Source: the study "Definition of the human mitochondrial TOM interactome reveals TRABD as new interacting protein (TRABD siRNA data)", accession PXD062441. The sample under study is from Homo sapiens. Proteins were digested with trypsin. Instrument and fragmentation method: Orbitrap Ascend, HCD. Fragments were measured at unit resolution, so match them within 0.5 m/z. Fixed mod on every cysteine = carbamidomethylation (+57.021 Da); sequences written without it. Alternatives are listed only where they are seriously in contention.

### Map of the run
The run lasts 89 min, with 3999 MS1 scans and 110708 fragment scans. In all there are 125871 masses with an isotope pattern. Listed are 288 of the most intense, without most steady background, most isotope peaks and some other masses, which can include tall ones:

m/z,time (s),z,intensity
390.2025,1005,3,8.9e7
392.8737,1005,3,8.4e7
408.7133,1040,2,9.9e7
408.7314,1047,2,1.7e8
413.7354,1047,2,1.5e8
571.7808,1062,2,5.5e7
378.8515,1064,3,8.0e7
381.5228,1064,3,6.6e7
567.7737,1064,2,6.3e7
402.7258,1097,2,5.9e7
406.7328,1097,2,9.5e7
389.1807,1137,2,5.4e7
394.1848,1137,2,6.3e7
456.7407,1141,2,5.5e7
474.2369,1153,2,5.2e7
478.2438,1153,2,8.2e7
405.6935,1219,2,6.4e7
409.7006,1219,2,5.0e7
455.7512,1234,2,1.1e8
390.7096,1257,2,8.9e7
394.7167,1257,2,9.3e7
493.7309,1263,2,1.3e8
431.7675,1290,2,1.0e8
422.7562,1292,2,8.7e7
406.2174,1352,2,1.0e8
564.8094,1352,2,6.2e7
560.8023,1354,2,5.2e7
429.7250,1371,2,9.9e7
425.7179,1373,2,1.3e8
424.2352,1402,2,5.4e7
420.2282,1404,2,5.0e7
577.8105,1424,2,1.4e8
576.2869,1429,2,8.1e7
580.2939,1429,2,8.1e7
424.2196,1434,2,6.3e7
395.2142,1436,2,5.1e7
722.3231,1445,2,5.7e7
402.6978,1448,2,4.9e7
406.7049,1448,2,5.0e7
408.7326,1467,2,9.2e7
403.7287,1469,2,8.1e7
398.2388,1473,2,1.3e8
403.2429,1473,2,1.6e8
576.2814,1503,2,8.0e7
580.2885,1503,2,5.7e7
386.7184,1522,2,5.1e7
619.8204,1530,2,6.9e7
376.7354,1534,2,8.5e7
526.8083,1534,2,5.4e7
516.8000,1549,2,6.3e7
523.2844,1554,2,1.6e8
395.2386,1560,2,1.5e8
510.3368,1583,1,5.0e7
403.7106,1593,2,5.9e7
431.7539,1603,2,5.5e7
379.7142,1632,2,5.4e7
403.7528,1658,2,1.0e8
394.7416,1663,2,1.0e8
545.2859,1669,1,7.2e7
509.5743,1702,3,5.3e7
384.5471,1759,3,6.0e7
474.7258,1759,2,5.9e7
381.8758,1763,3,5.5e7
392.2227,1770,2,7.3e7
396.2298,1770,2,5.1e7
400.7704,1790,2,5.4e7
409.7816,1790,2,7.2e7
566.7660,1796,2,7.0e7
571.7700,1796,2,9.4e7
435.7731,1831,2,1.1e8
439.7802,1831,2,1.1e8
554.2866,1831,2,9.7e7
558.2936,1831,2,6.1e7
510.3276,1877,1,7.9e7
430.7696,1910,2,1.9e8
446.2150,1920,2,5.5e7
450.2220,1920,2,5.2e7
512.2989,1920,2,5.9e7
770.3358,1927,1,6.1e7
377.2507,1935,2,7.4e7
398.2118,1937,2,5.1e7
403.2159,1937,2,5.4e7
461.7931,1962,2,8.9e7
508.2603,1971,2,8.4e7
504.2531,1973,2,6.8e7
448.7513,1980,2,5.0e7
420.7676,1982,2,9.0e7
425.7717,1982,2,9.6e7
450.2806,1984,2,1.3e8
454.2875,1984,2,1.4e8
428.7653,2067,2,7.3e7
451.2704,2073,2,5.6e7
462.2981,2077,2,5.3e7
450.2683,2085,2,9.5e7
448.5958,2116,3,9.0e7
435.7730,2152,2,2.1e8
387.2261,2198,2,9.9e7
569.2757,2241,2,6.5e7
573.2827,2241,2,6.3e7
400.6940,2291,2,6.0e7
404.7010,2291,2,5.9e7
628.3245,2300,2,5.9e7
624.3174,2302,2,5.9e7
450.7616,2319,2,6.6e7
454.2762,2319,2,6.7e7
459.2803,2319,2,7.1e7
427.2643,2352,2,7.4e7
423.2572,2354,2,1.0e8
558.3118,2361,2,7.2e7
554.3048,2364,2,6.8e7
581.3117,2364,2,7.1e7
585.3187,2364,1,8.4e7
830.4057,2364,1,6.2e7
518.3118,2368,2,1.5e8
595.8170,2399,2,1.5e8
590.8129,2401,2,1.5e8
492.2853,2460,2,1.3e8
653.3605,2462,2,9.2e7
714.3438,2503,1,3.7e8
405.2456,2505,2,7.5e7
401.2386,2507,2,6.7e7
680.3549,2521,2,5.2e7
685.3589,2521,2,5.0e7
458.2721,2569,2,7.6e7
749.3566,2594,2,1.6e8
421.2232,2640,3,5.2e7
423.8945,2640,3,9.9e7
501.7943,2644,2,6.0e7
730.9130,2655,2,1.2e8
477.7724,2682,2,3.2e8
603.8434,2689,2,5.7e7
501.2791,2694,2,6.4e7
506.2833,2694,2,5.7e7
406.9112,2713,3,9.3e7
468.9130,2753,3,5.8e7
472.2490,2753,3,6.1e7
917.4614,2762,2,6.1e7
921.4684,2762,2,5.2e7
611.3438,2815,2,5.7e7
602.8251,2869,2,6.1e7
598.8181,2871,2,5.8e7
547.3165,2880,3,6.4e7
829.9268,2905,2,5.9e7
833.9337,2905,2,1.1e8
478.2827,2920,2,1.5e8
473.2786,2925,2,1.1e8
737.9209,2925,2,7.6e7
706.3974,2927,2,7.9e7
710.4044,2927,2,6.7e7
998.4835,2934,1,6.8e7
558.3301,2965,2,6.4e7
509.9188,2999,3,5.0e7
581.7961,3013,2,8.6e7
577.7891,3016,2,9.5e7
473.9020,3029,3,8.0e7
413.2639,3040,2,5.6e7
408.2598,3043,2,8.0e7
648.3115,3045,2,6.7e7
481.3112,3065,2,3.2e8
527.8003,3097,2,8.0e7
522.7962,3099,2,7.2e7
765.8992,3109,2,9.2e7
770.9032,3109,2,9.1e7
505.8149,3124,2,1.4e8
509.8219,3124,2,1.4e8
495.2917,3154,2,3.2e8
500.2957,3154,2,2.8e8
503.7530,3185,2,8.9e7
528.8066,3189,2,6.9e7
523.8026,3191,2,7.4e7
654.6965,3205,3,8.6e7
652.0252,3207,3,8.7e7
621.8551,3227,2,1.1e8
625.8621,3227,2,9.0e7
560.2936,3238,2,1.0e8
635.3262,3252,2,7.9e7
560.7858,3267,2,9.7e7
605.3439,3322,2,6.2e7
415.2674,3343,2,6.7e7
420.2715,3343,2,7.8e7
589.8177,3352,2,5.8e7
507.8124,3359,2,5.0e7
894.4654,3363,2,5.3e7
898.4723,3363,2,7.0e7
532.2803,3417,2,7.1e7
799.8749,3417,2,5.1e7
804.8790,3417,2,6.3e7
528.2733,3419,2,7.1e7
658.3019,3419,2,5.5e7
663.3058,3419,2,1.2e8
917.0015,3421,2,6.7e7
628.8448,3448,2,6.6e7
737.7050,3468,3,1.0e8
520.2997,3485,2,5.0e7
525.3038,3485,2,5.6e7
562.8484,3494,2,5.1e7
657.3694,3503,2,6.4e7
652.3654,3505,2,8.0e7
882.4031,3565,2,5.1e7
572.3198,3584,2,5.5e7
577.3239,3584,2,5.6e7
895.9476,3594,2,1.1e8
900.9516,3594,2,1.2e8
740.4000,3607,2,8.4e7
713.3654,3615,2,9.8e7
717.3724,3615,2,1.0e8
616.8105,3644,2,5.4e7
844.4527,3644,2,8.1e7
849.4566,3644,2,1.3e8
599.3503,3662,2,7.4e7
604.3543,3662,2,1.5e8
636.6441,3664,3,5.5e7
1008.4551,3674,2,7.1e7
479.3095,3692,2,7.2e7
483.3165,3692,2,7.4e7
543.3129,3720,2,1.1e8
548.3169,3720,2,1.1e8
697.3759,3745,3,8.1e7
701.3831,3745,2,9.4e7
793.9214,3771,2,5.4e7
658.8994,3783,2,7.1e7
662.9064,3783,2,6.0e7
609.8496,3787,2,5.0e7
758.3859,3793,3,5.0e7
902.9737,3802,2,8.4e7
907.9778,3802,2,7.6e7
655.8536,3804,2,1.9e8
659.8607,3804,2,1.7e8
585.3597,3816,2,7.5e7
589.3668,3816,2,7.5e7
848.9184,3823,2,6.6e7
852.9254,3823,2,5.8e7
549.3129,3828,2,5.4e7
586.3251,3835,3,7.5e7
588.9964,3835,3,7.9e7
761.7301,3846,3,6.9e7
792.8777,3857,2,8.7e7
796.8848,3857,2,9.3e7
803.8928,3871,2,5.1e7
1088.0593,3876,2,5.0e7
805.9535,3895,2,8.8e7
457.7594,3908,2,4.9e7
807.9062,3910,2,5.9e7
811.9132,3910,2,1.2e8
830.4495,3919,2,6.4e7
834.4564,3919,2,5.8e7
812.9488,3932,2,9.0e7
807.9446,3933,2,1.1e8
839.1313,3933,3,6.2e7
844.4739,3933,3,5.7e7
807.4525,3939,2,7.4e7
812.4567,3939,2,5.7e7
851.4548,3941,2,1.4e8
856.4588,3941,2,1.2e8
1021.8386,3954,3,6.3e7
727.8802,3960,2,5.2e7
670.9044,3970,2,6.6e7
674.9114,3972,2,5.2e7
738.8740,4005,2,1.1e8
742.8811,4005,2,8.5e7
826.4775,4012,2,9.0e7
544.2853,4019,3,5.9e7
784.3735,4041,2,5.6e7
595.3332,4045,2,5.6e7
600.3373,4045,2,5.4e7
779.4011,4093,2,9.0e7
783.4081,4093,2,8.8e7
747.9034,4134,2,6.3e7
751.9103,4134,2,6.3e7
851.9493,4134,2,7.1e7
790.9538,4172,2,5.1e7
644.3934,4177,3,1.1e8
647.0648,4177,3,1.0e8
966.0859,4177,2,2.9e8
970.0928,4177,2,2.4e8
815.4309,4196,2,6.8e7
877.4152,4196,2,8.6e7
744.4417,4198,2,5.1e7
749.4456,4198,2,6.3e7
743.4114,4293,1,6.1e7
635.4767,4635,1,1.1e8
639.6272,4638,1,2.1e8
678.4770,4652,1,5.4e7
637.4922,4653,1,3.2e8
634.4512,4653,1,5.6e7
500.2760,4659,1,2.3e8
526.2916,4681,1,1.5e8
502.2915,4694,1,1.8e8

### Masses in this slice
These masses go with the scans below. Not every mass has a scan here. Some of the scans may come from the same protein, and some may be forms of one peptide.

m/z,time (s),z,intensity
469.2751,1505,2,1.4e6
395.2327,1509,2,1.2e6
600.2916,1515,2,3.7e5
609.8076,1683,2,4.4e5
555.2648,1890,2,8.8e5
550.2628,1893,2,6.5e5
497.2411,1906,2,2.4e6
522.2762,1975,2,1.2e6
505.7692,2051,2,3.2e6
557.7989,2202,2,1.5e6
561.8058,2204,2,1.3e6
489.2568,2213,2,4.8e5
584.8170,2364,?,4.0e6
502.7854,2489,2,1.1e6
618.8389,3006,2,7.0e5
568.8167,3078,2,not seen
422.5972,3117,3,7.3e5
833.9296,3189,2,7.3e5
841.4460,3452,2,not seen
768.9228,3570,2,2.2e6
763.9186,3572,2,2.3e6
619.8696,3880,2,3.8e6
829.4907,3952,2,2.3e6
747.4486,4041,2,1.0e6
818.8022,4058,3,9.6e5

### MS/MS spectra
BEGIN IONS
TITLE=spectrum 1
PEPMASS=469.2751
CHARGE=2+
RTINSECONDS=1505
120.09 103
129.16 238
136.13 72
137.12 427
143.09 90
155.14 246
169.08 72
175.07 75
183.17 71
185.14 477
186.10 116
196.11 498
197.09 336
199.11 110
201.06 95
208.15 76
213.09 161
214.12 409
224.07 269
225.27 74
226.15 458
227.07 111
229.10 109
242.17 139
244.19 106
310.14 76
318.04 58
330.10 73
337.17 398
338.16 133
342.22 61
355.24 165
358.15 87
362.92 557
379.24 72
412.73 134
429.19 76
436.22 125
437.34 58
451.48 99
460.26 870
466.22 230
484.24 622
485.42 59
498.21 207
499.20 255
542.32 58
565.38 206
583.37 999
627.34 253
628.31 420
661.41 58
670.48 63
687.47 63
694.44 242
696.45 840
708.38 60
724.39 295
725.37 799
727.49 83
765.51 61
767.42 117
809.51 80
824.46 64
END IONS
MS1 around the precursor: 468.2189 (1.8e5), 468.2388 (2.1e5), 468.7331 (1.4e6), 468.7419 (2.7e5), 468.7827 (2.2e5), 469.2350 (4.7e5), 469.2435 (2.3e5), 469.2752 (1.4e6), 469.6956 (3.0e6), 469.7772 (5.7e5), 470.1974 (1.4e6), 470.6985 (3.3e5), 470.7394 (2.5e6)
What it could be:
1. QIIVEEAK[Label:13C(6)15N(2)] (high)
Fragment matches:
y1-H2O	137.12
y1	155.14
y2-H2O	208.15
a2	214.12
b2-H2O	224.07
y2	226.15
b2	242.17
b3-H2O or y3-H2O	337.17
y3 or b3	355.24
b4-H2O	436.22
prec-H2O++	460.26
y4-H2O	466.22
y4	484.24
y4 M+1	485.42
b5-H2O	565.38
y5	583.37
b6-H2O	694.44
y6	696.45
b7-H2O	765.51
y7	809.51

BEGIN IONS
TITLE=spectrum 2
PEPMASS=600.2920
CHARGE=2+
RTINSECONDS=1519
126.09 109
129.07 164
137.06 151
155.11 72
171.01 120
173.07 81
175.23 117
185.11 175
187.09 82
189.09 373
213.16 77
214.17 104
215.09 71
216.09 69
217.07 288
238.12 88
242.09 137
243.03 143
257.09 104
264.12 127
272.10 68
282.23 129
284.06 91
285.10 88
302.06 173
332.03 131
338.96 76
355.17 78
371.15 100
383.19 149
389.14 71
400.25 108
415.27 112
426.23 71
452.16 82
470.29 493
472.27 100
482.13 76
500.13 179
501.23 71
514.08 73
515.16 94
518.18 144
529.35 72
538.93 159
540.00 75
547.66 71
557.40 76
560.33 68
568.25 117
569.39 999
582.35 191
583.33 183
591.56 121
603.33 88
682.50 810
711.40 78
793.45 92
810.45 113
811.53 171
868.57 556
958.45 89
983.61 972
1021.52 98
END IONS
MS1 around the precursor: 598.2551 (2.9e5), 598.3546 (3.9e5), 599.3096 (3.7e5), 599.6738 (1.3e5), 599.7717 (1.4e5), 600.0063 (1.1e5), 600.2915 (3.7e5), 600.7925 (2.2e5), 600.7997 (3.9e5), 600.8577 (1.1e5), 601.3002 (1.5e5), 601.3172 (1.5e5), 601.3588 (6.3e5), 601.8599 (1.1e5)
What it could be:
1. SEDGEIVSTPR[Label:13C(6)15N(4)] (high)
Fragment matches:
y1	185.11
a2	189.09
b2	217.07
y2-H2O	264.12
y2	282.23
b3	332.03
b4-H2O	371.15
y3	383.19
b4	389.14
y4	470.29
b5-H2O	500.13
b5-H2O M+1	501.23
b5	518.18
y5	569.39
prec-H2O++	591.56
a6	603.33
y6	682.50
y7-H2O	793.45
y7	811.53
y8	868.57
y9	983.61

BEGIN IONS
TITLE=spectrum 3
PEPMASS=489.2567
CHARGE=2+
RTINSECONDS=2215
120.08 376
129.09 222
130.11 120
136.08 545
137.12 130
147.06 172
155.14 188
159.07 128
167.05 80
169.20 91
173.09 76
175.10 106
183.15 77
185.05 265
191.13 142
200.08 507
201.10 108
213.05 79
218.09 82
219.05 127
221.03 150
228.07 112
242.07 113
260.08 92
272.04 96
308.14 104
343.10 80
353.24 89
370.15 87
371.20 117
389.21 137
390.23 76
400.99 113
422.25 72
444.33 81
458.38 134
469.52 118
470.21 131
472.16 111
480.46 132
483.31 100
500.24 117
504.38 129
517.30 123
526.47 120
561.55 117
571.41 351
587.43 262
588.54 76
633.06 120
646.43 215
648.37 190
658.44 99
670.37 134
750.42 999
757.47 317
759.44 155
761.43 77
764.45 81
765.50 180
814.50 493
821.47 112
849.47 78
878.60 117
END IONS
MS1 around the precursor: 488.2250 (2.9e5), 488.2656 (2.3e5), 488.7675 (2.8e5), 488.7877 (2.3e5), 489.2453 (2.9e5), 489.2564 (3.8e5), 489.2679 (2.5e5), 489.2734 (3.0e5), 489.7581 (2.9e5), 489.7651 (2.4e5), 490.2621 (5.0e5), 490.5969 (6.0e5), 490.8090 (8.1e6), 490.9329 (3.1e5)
What it could be:
1. YGSVTVWR[Label:13C(6)15N(4)] (high)
Fragment matches:
immonium W	159.07
y1-H2O	167.05
y1	185.05
b2	221.03
b3	308.14
y2-H2O	353.24
y2	371.20
b4-H2O	389.21
y3	470.21
prec-H2O++	480.46
y4	571.41
y5	670.37
y6	757.47
y7	814.50

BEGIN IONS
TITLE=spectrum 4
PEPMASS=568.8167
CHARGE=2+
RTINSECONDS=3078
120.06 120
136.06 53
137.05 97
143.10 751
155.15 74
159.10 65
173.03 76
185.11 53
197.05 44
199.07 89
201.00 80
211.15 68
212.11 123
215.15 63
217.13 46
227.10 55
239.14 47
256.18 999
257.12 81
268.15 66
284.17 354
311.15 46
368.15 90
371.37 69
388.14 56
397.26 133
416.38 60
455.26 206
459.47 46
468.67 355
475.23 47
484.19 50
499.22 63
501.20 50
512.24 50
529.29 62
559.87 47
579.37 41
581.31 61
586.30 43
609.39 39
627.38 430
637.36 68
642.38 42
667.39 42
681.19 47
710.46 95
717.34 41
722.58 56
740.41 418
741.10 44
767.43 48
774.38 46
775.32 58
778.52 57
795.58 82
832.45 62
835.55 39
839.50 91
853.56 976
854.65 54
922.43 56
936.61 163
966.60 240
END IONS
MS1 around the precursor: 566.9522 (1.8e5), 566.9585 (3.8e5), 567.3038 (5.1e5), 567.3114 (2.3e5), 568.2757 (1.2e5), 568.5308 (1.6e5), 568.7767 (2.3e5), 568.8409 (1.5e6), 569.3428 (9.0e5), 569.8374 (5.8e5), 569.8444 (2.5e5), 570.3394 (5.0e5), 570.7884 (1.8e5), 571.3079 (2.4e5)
What it could be:
1. LSPEELAELK[Label:13C(6)15N(2)] (high)
Fragment matches:
y1-H2O	137.05
y1	155.15
b2	201.00
y2	268.15
y3	397.26
y8++	468.67
prec-H2O++	559.87
y5	581.31
y6	710.46
b7	740.41
y7	839.50
y8	936.61

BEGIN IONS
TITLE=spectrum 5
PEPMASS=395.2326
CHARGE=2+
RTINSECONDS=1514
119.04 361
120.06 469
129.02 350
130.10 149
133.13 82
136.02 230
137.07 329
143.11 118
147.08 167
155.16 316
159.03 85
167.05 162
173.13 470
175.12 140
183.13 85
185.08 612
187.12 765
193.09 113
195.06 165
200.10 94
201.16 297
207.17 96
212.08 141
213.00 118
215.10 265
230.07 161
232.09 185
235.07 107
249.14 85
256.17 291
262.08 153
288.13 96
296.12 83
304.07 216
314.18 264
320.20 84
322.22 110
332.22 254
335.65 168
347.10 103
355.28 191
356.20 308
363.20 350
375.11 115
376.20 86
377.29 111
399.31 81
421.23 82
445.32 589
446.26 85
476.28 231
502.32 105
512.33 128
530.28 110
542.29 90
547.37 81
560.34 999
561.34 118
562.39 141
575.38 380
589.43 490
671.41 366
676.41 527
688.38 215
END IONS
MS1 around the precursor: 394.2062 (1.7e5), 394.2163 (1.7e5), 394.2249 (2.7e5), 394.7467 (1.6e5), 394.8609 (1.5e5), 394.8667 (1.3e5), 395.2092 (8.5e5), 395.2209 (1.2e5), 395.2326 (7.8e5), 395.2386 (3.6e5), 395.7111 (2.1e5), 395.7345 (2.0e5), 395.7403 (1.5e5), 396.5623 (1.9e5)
What it could be:
1. LSSFVTK[Label:13C(6)15N(2)] (high)
Fragment matches:
immonium F	120.06
y1-H2O	137.07
y1	155.16
a2	173.13
b2-H2O	183.13
b2	201.16
y2	256.17
b3	288.13
y3	355.28
y4	502.32
y5	589.43
y6	676.41

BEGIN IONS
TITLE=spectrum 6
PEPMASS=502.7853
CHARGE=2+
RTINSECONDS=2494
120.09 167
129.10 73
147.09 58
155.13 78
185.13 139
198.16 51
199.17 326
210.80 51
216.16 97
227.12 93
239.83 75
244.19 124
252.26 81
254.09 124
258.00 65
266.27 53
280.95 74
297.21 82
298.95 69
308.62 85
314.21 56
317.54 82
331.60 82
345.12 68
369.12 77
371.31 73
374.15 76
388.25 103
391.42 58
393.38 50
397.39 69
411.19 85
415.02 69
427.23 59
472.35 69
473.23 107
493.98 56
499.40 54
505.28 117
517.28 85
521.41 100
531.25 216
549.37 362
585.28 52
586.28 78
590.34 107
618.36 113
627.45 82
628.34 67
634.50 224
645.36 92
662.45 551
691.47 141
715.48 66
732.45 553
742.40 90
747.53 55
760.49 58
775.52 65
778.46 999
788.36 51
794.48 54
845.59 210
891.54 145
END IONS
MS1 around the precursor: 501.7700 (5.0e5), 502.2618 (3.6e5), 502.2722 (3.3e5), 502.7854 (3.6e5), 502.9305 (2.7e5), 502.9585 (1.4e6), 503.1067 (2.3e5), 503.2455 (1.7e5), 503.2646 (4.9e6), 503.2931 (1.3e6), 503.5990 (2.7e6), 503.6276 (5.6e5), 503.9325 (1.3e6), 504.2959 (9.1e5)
What it could be:
1. LLSTYLER[Label:13C(6)15N(4)] (high)
Fragment matches:
y1	185.13
a2	199.17
b2	227.12
y2-NH3 or b3-NH3	297.21
b4-H2O	397.39
y3	427.23
prec-H2O++	493.98
y4	590.34
b6 or y5	691.47
y6-H2O	760.49
y6	778.46
y7	891.54

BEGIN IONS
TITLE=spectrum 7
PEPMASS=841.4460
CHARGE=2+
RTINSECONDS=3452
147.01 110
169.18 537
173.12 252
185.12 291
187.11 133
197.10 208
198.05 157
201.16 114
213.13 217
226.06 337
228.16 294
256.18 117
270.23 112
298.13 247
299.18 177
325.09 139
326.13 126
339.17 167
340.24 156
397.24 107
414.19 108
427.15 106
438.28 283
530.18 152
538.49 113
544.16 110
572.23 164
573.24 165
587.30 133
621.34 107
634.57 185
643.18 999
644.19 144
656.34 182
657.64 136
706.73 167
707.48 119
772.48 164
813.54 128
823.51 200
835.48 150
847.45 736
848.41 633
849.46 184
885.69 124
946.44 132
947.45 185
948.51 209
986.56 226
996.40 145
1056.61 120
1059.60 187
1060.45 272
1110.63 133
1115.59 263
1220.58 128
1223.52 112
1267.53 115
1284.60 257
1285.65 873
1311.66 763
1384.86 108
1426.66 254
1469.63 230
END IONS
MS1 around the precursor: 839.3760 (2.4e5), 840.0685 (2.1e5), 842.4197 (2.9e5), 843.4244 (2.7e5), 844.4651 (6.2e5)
What it could be:
1. VLGTPVETIELTEDR[Label:13C(6)15N(4)] (high)
Fragment matches:
y1 or a2	185.12
b2	213.13
b3	270.23
y4	530.18
y5	643.18
y5 M+1	644.19
y11++	656.34
y6	772.48
y7	885.69
y8	986.56
y9	1115.59
y11	1311.66
y13	1469.63

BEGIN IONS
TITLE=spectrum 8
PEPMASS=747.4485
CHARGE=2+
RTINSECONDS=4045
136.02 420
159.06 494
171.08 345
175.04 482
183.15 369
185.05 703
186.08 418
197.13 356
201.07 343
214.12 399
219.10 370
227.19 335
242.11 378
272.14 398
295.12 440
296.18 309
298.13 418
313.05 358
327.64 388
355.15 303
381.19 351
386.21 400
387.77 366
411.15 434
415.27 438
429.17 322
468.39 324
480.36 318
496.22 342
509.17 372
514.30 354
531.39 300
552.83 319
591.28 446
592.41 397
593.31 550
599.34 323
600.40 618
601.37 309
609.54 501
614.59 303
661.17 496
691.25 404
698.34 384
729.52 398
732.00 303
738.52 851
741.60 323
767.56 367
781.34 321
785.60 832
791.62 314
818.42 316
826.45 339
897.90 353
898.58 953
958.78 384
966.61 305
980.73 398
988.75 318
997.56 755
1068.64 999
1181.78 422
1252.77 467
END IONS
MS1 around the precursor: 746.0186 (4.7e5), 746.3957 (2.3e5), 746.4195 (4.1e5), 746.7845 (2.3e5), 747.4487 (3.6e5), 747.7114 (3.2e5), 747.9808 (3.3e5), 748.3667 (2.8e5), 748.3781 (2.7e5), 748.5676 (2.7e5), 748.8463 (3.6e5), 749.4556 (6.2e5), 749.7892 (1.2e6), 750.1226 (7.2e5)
What it could be:
1. QIALAVLSTELAVR[Label:13C(6)15N(4)] (high)
Fragment matches:
y1	185.05
a2	214.12
b2	242.11
y3	355.15
y4	468.39
y6	698.34
prec-H2O++	738.52
y7	785.60
y8	898.58
y9	997.56
y10	1068.64
y11	1181.78
y12	1252.77

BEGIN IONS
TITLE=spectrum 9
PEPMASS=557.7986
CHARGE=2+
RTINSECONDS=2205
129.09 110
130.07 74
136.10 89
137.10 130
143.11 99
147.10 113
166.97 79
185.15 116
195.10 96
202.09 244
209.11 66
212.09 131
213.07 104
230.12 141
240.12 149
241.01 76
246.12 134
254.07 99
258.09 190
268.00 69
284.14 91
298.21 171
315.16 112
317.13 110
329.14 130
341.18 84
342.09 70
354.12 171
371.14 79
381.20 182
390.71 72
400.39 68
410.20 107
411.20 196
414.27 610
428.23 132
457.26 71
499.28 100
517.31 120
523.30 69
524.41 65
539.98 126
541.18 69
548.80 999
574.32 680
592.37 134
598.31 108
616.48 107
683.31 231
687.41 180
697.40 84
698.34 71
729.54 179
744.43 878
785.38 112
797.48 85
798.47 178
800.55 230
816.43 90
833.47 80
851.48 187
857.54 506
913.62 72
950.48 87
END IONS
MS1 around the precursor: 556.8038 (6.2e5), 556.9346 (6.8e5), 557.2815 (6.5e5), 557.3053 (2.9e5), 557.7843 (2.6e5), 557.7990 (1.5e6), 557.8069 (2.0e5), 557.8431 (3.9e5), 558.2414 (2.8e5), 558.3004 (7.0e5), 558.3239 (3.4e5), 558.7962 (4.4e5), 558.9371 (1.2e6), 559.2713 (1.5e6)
What it could be:
1. QELGICPAVK (high)
Fragment matches:
y1-H2O	129.09
y1	147.10
a2	230.12
b2-H2O	240.12
y2	246.12
b2	258.09
y3	317.13
b3-NH3	354.12
b3	371.14
b4-H2O	410.20
b4-NH3	411.20
y4	414.27
b4	428.23
b5-H2O	523.30
prec-H2O++	548.80
y5	574.32
b6-H2O	683.31
y6	687.41
y7	744.43
b7	798.47
b8-H2O	851.48
y8	857.54
b9-H2O	950.48

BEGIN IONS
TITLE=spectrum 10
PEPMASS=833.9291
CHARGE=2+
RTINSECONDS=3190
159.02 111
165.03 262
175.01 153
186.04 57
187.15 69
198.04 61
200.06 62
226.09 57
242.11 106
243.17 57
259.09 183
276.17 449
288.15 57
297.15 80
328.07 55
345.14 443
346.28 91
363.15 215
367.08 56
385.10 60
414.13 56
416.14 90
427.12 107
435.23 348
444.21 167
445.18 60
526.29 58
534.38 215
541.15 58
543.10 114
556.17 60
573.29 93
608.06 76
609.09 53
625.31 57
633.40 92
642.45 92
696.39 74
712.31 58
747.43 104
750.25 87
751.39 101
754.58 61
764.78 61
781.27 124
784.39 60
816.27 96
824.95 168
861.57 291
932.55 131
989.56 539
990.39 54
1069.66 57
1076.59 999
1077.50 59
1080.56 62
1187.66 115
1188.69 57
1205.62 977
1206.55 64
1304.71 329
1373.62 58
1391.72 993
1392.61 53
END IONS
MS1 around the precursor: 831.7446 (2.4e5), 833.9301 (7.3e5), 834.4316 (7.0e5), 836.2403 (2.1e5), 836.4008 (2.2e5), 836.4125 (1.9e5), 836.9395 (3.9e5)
What it could be:
1. FQSVESGANNVVFIR (high)
Fragment matches:
y1	175.01
b2-NH3	259.09
b2	276.17
y2	288.15
b3-H2O	345.14
b3	363.15
y3	435.23
b4-H2O	444.21
y4	534.38
b5-H2O	573.29
y5	633.40
y13++	696.39
y6	747.43
y14-H2O++	751.39
prec-H2O++	824.95
y7	861.57
y8	932.55
y9	989.56
y9 M+1	990.39
y10	1076.59
y10 M+1	1077.50
y11-H2O	1187.66
y11	1205.62
y11 M+1	1206.55
y12	1304.71
y13	1391.72
y13 M+1	1392.61

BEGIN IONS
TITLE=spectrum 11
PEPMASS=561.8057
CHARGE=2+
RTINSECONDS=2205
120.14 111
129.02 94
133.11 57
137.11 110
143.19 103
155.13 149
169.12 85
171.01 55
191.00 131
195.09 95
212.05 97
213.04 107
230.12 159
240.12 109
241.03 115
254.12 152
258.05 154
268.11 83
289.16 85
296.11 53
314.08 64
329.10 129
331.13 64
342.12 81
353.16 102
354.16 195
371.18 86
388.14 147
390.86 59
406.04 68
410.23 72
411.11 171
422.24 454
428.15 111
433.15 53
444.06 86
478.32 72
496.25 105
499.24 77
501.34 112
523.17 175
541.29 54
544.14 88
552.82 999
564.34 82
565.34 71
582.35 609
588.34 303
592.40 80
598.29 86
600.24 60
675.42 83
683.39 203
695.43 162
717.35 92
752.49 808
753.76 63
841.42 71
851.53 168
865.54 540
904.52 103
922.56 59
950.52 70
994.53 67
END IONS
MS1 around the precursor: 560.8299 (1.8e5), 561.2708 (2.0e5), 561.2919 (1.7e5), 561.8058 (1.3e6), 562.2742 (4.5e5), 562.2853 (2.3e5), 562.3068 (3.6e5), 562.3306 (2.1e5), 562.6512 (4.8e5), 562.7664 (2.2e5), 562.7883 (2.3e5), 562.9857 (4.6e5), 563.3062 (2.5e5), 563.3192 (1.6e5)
Relative to scan 9, this peptide measures about 8.01 Da heavier. The peaks in common include scan 9's b2, b3 and b4. Moved by the same mass: scan 9's y1 to 155.13, y2 to 254.12, y4 to 422.24, y5 to 582.35, y6 to 695.43.
What it could be:
1. QELGICPAVK[Label:13C(6)15N(2)] (high)
Fragment matches:
y1-H2O	137.11
y1	155.13
a2	230.12
b2-H2O	240.12
b2-NH3	241.03
y2	254.12
b2	258.05
b3-H2O	353.16
b3-NH3	354.16
b3	371.18
b4-H2O	410.23
b4-NH3	411.11
y4	422.24
b4	428.15
b5	541.29
prec-H2O++	552.82
y5-H2O	564.34
y5	582.35
b6-H2O	683.39
y6	695.43
y7	752.49
a8	841.42
y8	865.54
b9-H2O	950.52
y9	994.53

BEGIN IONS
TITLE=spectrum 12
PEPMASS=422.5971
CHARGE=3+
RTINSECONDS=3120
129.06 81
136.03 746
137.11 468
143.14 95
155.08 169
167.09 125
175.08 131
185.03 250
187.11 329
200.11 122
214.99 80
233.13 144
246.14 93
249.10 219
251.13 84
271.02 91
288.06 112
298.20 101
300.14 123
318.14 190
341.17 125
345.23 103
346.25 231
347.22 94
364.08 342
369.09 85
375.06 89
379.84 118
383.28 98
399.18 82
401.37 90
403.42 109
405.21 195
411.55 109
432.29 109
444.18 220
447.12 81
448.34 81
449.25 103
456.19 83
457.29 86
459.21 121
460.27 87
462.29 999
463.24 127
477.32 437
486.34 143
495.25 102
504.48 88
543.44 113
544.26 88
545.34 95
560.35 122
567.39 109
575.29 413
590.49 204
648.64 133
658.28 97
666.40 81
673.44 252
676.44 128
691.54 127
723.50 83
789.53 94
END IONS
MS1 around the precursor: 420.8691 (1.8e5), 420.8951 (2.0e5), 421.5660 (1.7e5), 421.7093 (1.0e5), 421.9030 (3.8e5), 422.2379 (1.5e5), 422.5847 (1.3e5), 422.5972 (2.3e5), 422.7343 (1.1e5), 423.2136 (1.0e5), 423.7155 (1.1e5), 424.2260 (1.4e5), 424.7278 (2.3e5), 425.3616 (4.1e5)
What it could be:
1. K[Label:13C(6)15N(2)]NILLTIGSYK[Label:13C(6)15N(2)] (high)
Fragment matches:
immonium Y	136.03
y1	155.08
b2-H2O	233.13
b2	251.13
y5++	288.06
y2	318.14
b6++ or b3-H2O	346.25
b3	364.08
y3	405.21
y4	462.29
y4 M+1	463.24
b4	477.32
y5	575.29
b5	590.49
y6	676.44
b6	691.54
y7	789.53

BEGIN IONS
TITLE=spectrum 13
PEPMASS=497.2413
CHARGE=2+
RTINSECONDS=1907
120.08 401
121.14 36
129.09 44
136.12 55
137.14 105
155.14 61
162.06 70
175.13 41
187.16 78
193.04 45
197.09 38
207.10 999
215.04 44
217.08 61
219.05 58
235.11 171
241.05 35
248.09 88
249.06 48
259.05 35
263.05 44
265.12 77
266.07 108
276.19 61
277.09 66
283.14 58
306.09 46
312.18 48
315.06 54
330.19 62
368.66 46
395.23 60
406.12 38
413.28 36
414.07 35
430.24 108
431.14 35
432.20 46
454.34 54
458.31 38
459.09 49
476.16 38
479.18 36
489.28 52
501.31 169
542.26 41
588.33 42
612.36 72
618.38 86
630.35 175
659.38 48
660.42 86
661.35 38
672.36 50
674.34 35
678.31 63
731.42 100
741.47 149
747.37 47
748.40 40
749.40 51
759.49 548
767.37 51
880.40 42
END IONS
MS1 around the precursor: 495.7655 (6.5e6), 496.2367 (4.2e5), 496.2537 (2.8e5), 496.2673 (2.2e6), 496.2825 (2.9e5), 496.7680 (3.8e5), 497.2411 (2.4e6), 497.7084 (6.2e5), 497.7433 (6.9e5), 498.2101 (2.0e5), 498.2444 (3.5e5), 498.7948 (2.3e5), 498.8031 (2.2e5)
What it could be:
1. SFEEAFQK[Label:13C(6)15N(2)] (high)
Fragment matches:
immonium F	120.08
y1-H2O	137.14
y1	155.14
a2	207.10
b2-H2O	217.08
b2	235.11
y2	283.14
y3-NH3	413.28
y3	430.24
y3 M+1	431.14
y4	501.31
y5-H2O	612.36
y5	630.35
y6-H2O	741.47
y6	759.49

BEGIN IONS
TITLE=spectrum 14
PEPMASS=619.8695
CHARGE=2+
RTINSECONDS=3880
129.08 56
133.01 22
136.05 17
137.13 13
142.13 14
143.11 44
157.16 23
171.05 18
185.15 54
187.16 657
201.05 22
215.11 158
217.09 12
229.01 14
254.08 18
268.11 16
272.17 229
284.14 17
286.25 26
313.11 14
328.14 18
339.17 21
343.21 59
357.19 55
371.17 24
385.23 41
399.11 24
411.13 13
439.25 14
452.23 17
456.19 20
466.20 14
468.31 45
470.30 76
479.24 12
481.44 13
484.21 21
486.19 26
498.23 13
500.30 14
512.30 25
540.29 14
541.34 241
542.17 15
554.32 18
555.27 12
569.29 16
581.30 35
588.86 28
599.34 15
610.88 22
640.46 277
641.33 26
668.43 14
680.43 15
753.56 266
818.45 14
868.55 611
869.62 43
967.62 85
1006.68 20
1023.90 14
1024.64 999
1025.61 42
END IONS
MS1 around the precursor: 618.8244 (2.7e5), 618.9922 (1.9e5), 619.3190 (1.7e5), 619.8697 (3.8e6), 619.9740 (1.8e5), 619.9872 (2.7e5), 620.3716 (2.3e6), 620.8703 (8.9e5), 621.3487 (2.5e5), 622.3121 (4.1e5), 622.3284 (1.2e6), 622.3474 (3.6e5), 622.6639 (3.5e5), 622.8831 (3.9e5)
What it could be:
1. TLGVDLVALATR[Label:13C(6)15N(4)] (high)
Fragment matches:
y1	185.15
a2	187.16
b2	215.11
b3	272.17
y2	286.25
y3-H2O	339.17
a4	343.21
y3	357.19
b4	371.17
b5-H2O	468.31
y4	470.30
b5	486.19
y5	541.34
y5 M+1	542.17
b6-H2O	581.30
prec-H2O++	610.88
y6	640.46
y6 M+1	641.33
y7	753.56
y8	868.55
y8 M+1	869.62
y9	967.62
y10-H2O	1006.68
y10	1024.64
y10 M+1	1025.61

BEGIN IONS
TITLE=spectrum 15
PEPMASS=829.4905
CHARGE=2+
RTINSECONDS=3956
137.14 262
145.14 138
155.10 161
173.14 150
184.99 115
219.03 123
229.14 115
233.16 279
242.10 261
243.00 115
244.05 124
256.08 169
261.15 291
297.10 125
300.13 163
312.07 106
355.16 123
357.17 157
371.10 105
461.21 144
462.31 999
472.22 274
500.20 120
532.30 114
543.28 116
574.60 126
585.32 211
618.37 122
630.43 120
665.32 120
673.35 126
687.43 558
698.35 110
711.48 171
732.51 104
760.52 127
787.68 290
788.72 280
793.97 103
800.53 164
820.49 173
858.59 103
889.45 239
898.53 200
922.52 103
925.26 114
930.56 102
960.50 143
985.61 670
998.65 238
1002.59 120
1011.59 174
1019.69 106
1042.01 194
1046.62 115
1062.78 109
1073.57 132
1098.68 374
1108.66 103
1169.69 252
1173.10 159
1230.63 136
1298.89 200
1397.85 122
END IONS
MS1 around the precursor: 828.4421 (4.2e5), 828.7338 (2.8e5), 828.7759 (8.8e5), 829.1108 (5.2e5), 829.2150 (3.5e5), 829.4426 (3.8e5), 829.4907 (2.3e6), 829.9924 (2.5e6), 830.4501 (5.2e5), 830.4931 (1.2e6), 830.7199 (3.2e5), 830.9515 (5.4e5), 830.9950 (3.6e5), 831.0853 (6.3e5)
What it could be:
1. LFVEALGQIGPAPPLK[Label:13C(6)15N(2)] (high)
Fragment matches:
y1-H2O	137.14
y1	155.10
a2	233.16
b2	261.15
a4	461.21
y4	462.31
a5	532.30
y12++	585.32
y6	630.43
b6	673.35
y7	687.43
y8	800.53
prec-H2O++	820.49
b8	858.59
y10	985.61
b10-NH3	1011.59
y11	1098.68
b11-NH3	1108.66
y12	1169.69
y13	1298.89
y14	1397.85

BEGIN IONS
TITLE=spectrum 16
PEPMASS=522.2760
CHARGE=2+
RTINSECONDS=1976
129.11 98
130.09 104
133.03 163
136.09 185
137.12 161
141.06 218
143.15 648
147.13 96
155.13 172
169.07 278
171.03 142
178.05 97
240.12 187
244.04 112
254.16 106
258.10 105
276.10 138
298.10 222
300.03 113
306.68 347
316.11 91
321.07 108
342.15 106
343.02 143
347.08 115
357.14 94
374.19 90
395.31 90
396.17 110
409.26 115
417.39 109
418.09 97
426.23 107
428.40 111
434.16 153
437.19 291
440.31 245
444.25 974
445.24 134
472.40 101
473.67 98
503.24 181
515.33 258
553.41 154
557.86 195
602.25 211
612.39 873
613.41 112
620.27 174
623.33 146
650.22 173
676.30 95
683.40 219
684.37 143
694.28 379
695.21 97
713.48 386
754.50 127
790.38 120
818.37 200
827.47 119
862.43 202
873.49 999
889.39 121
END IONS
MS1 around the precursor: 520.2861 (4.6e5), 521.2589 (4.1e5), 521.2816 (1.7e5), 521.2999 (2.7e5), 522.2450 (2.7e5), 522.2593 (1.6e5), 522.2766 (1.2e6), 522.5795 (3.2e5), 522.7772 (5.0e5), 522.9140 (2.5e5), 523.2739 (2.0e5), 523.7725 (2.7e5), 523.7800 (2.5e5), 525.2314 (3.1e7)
What it could be:
1. AVCCLSVVK[Label:13C(6)15N(2)] (high)
Fragment matches:
a2	143.15
y1	155.13
b2	171.03
y2	254.16
y4	440.31
y5	553.41
y6	713.48
b7	790.38
y7	873.49
b8	889.39

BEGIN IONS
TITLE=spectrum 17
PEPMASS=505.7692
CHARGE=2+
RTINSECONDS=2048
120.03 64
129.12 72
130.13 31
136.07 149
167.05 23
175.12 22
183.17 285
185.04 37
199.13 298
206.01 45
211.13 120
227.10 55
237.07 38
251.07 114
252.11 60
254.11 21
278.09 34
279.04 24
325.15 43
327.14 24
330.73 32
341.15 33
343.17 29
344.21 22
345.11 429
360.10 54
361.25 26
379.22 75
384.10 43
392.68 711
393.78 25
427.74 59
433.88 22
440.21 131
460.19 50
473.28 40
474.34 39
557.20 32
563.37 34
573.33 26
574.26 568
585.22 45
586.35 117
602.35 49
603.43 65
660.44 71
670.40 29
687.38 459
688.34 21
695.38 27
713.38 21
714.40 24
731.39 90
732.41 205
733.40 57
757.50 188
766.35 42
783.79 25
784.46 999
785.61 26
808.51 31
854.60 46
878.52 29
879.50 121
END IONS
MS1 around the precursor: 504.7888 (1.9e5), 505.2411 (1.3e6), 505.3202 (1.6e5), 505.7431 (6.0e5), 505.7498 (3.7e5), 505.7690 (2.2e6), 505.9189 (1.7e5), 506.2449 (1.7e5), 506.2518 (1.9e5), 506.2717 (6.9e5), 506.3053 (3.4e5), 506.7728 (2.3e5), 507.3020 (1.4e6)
What it could be:
1. LLPLNDCR[Label:13C(6)15N(4)] (high)
Fragment matches:
y1	185.04
a2	199.13
b2	227.10
y2-H2O	327.14
y2	345.11
y6++	392.68
y7-H2O++	440.21
y3	460.19
y4-NH3	557.20
y4	574.26
y5-NH3	670.40
y5	687.38
y5 M+1	688.34
y6-H2O	766.35
y6	784.46
y6 M+1	785.61
b7-H2O	808.51
y7-H2O	879.50

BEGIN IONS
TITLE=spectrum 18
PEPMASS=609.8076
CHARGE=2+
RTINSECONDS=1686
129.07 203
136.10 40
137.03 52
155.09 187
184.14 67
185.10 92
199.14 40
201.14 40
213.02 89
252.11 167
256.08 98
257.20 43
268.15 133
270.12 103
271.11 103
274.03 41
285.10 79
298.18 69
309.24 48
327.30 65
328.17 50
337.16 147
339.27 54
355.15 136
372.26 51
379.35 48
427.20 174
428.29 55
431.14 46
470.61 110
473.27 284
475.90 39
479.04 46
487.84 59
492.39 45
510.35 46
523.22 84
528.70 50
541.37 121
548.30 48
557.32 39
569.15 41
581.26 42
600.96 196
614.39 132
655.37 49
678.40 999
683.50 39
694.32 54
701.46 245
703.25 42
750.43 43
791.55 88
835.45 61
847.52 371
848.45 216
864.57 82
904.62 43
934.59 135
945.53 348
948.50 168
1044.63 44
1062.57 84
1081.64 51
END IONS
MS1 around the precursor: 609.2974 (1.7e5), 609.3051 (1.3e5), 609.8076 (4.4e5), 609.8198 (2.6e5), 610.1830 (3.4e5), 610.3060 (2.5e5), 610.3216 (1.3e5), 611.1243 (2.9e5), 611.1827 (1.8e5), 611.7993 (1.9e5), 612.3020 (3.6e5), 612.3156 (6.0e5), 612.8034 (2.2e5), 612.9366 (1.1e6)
What it could be:
1. ASDPGLPAEEPK[Label:13C(6)15N(2)] (high)
Fragment matches:
y1	155.09
y2	252.11
b3-H2O	256.08
b3	274.03
y9++	473.27
y4-H2O	492.39
y4	510.35
b6-H2O	523.22
b6	541.37
y5	581.26
prec-H2O++	600.96
y6	678.40
y7	791.55
y9	945.53

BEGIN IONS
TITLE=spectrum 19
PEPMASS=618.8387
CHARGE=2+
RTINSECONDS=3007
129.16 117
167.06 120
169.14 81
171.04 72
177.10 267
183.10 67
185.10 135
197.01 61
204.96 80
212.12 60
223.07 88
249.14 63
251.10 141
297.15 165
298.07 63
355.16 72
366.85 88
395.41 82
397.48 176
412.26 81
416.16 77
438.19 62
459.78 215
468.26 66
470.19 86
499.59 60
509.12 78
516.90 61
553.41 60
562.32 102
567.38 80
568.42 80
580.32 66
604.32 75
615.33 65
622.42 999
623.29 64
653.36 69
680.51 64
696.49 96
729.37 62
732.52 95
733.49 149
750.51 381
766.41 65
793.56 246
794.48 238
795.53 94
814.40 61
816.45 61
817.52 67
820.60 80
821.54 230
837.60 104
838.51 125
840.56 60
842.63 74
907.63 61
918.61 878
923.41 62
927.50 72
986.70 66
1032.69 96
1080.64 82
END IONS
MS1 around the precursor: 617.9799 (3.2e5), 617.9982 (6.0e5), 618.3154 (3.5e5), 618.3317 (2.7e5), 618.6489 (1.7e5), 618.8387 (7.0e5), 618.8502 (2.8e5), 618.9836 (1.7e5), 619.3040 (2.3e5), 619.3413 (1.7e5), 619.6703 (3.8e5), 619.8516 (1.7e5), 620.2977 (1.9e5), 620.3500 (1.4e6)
What it could be:
1. GFNPAQPLNIR[Label:13C(6)15N(4)] (high)
Fragment matches:
a2	177.10
y1	185.10
y3	412.26
b4	416.16
y8++	459.78
b5-NH3	470.19
y9++	516.90
b6	615.33
y5	622.42
y5 M+1	623.29
y6-H2O	732.52
y6-NH3	733.49
y6	750.51
y7	821.54
y8	918.61
y9	1032.69

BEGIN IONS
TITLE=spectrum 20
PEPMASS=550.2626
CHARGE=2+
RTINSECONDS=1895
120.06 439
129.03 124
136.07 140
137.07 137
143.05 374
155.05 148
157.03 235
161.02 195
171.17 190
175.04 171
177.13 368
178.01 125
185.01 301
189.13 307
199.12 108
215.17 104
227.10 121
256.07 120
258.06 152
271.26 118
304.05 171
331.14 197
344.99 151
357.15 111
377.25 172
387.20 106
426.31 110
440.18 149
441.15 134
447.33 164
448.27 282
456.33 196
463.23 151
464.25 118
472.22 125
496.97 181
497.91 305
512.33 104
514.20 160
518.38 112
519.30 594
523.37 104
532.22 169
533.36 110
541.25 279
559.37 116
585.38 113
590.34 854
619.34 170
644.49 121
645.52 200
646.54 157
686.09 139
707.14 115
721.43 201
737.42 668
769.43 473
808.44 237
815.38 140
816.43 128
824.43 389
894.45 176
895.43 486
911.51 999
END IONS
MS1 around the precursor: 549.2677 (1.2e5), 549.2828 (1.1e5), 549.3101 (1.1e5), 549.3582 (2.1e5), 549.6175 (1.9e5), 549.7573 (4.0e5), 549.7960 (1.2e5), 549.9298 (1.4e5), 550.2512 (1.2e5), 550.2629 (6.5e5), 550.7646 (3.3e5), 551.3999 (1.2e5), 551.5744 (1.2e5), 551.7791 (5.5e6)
What it could be:
1. TSSSFAAAMAR (high)
Fragment matches:
immonium F	120.06
b2-H2O	171.17
y1	175.04
b2	189.13
b3-H2O	258.06
y3	377.25
y4	448.27
y9++	456.33
y5	519.30
prec-H2O++	541.25
y6	590.34
y7	737.42
y8	824.43
y9-NH3	894.45
y9	911.51

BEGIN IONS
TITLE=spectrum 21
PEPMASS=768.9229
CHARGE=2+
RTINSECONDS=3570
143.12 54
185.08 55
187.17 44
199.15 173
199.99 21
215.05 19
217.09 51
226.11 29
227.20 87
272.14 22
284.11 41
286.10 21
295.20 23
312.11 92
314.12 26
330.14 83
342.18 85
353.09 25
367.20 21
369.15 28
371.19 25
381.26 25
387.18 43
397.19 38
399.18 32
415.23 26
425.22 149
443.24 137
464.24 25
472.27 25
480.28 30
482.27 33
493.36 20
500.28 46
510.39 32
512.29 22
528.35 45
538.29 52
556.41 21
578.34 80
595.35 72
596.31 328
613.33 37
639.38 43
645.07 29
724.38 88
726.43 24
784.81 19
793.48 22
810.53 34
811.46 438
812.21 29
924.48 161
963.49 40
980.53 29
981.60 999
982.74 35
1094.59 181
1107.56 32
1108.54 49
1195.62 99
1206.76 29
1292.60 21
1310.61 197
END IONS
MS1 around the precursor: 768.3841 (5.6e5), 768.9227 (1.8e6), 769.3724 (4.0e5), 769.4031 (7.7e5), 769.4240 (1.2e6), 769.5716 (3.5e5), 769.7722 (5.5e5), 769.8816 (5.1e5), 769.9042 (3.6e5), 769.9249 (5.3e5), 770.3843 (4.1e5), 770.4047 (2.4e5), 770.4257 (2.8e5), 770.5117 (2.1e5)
What it could be:
1. LLDTIGISQPQWR[Label:13C(6)15N(4)] (high)
Fragment matches:
y1	185.08
a2	199.15
b2	227.20
a3	314.12
b3	342.18
y2-H2O	353.09
y2	371.19
a4	415.23
b4-H2O	425.22
b4	443.24
a5	528.35
b5-H2O	538.29
b5	556.41
y4-H2O	578.34
b6-H2O	595.35
y4	596.31
b6	613.33
y5	724.38
b7	726.43
y6-H2O	793.48
y6	811.46
y7	924.48
y8-H2O	963.49
y8	981.60
y8 M+1	982.74
y9	1094.59
y10	1195.62
y11-H2O	1292.60
y11	1310.61

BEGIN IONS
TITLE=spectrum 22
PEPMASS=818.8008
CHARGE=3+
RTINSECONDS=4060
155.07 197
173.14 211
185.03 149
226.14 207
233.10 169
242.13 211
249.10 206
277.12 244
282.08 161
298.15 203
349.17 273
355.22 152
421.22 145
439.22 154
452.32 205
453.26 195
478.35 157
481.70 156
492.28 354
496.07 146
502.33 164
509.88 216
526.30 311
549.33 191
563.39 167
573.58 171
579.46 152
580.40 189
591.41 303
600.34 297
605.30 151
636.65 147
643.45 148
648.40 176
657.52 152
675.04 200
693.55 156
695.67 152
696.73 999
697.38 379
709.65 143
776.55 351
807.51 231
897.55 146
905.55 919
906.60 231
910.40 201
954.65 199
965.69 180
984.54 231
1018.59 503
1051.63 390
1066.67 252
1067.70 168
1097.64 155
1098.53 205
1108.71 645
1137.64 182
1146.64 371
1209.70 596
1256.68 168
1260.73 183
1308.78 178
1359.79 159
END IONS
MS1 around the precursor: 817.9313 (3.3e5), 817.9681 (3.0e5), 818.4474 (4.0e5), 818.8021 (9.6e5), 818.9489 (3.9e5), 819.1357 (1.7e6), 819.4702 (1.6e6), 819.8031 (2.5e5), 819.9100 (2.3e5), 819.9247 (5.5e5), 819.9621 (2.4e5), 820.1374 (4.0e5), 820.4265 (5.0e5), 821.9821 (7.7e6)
What it could be:
1. AIVHAVGQELQVTGPFNLQLIAK[Label:13C(6)15N(2)] (high)
Fragment matches:
y1	155.07
b2	185.03
y2	226.14
b4	421.22
y4	452.32
b5	492.28
b10++	509.88
y9++	526.30
y5-NH3 or a6	563.39
y5	580.40
b6	591.41
y11++	605.30
b7	648.40
y6 or b14-H2O++	693.55
b8	776.55
y7	807.51
b9	905.55
b9 M+1	906.60
y8	954.65
b10	1018.59
y9	1051.63
y10	1108.71
b11	1146.64
y11	1209.70
y12	1308.78

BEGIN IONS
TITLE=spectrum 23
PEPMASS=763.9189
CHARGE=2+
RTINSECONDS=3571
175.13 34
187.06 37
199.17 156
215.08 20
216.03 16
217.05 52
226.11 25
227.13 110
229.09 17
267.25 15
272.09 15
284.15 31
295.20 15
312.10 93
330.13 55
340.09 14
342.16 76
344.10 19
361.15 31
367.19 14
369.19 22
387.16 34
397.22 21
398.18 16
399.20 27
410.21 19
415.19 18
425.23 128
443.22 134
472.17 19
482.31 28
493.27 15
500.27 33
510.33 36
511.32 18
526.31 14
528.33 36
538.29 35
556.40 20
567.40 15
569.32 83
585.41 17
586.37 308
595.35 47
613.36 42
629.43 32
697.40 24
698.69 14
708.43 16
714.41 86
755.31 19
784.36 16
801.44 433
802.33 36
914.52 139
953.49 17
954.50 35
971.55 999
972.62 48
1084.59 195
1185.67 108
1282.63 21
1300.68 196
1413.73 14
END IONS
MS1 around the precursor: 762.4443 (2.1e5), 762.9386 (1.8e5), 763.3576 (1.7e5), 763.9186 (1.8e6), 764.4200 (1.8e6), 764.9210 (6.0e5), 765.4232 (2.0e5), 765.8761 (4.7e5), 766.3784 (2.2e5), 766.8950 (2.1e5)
Relative to scan 21, the neutral mass is about 10.01 Da lighter. Shared peaks include that scan's b2, b3, b4, b5 and b6. Moved by the same mass: that scan's y1 to 175.13, y2 to 361.15, y4 to 586.37, y5 to 714.41, y6 to 801.44.
What it could be:
1. LLDTIGISQPQWR (high)
Fragment matches:
y1	175.13
a2	199.17
b2	227.13
b3	342.16
y2	361.15
b4-H2O	425.23
b4	443.22
a5	528.33
b5-H2O	538.29
b5	556.40
y4-NH3	569.32
y4	586.37
b6-H2O	595.35
b6	613.36
y5-NH3	697.40
b7-H2O	708.43
y5	714.41
y6	801.44
y6 M+1	802.33
y7	914.52
y8-NH3	954.50
y8	971.55
y8 M+1	972.62
y9	1084.59
y10	1185.67
y11-H2O	1282.63
y11	1300.68

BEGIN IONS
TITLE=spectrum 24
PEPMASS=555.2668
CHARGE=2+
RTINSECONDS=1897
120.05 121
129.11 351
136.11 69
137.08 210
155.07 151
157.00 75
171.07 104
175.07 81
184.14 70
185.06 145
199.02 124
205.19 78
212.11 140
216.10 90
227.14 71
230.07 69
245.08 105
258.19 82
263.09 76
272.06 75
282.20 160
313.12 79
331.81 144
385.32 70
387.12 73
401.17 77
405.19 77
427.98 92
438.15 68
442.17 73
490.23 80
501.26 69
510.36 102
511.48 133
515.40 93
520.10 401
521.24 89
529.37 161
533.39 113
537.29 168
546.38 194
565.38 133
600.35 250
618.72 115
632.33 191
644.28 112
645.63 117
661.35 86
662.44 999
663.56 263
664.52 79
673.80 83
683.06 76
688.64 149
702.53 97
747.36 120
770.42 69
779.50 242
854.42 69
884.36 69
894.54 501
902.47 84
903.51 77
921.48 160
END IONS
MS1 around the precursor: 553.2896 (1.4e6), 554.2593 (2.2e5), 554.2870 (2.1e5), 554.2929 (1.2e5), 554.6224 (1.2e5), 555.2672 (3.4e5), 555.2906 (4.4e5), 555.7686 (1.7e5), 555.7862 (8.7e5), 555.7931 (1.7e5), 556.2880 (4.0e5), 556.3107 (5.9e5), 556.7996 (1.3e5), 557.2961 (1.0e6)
Relative to scan 20, the neutral mass is about 10.01 Da heavier. Shifted by that mass: scan 20's y1 to 185.06, y3 to 387.12, y5 to 529.37, y6 to 600.35, y7 to 747.36.
What it could be:
1. TSSSFAAAMAR[Label:13C(6)15N(4)] (fairly high)
Fragment matches:
immonium F	120.05
b2-H2O	171.07
y1	185.06
b3-H2O	258.19
y3	387.12
b5	510.36
y5	529.37
prec-H2O++	546.38
y6	600.35
y7	747.36
b9	854.42
y9	921.48

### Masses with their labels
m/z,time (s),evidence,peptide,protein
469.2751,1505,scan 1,QIIVEEAK[Label:13C(6)15N(2)],CFL2
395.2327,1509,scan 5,LSSFVTK[Label:13C(6)15N(2)],CAD (or a close relative)
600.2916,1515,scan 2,SEDGEIVSTPR[Label:13C(6)15N(4)],NUP160
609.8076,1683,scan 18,ASDPGLPAEEPK[Label:13C(6)15N(2)],CAD
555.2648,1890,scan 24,TSSSFAAAMAR[Label:13C(6)15N(4)],CAD
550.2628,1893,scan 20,TSSSFAAAMAR,CAD
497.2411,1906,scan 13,SFEEAFQK[Label:13C(6)15N(2)],CAD
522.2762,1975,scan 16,AVCCLSVVK[Label:13C(6)15N(2)],THUMPD1
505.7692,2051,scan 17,LLPLNDCR[Label:13C(6)15N(4)],CFL2
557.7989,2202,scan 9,QELGICPAVK,CAD
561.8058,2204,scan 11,QELGICPAVK[Label:13C(6)15N(2)],CAD
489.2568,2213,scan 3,YGSVTVWR[Label:13C(6)15N(4)],PPP4C
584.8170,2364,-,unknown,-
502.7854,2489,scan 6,LLSTYLER[Label:13C(6)15N(4)],NUP160
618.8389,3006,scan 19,GFNPAQPLNIR[Label:13C(6)15N(4)],NUP160
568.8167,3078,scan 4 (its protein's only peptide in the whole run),LSPEELAELK[Label:13C(6)15N(2)],TRMT2A (rests on one peptide)
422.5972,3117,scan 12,K[Label:13C(6)15N(2)]NILLTIGSYK[Label:13C(6)15N(2)],CAD
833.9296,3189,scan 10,FQSVESGANNVVFIR,THUMPD1
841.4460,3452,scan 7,VLGTPVETIELTEDR[Label:13C(6)15N(4)],CAD
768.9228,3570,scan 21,LLDTIGISQPQWR[Label:13C(6)15N(4)],CAD
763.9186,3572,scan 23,LLDTIGISQPQWR,CAD
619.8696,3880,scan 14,TLGVDLVALATR[Label:13C(6)15N(4)],CAD
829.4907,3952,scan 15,LFVEALGQIGPAPPLK[Label:13C(6)15N(2)],CAD
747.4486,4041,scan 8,QIALAVLSTELAVR[Label:13C(6)15N(4)],CAD
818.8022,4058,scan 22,AIVHAVGQELQVTGPFNLQLIAK[Label:13C(6)15N(2)],CAD

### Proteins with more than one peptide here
- Scans 1 and 17: 2 peptides of Cofilin-2 (CFL2, Q9Y281). These scans cover residues 46-53 and 74-81 of its 166 residues.
- Scans 2, 6 and 19: 3 peptides of Nuclear pore complex protein Nup160 (NUP160, Q12769). These scans cover residues 690-700, 949-959 and 1291-1298 of its 1436 residues.
- Scans 5, 7, 8, 9, 11, 12, 13, 14, 15, 18, 20, 21, 22, 23 and 24: 12 peptides of Multifunctional protein CAD (CAD, P27708). These scans cover residues 501-515, 771-778, 875-888, 892-901, 1054-1066, 1184-1206, 1229-1240, 1313-1323, 1405-1411, 1435-1450, 1858-1869 and 1976-1986 of its 2225 residues. 1 of the peptides could also come from a close relative.
- Scans 10 and 16: 2 peptides of THUMP domain-containing protein 1 (THUMPD1, Q9NXG2). These scans cover residues 117-131 and 246-254 of its 353 residues.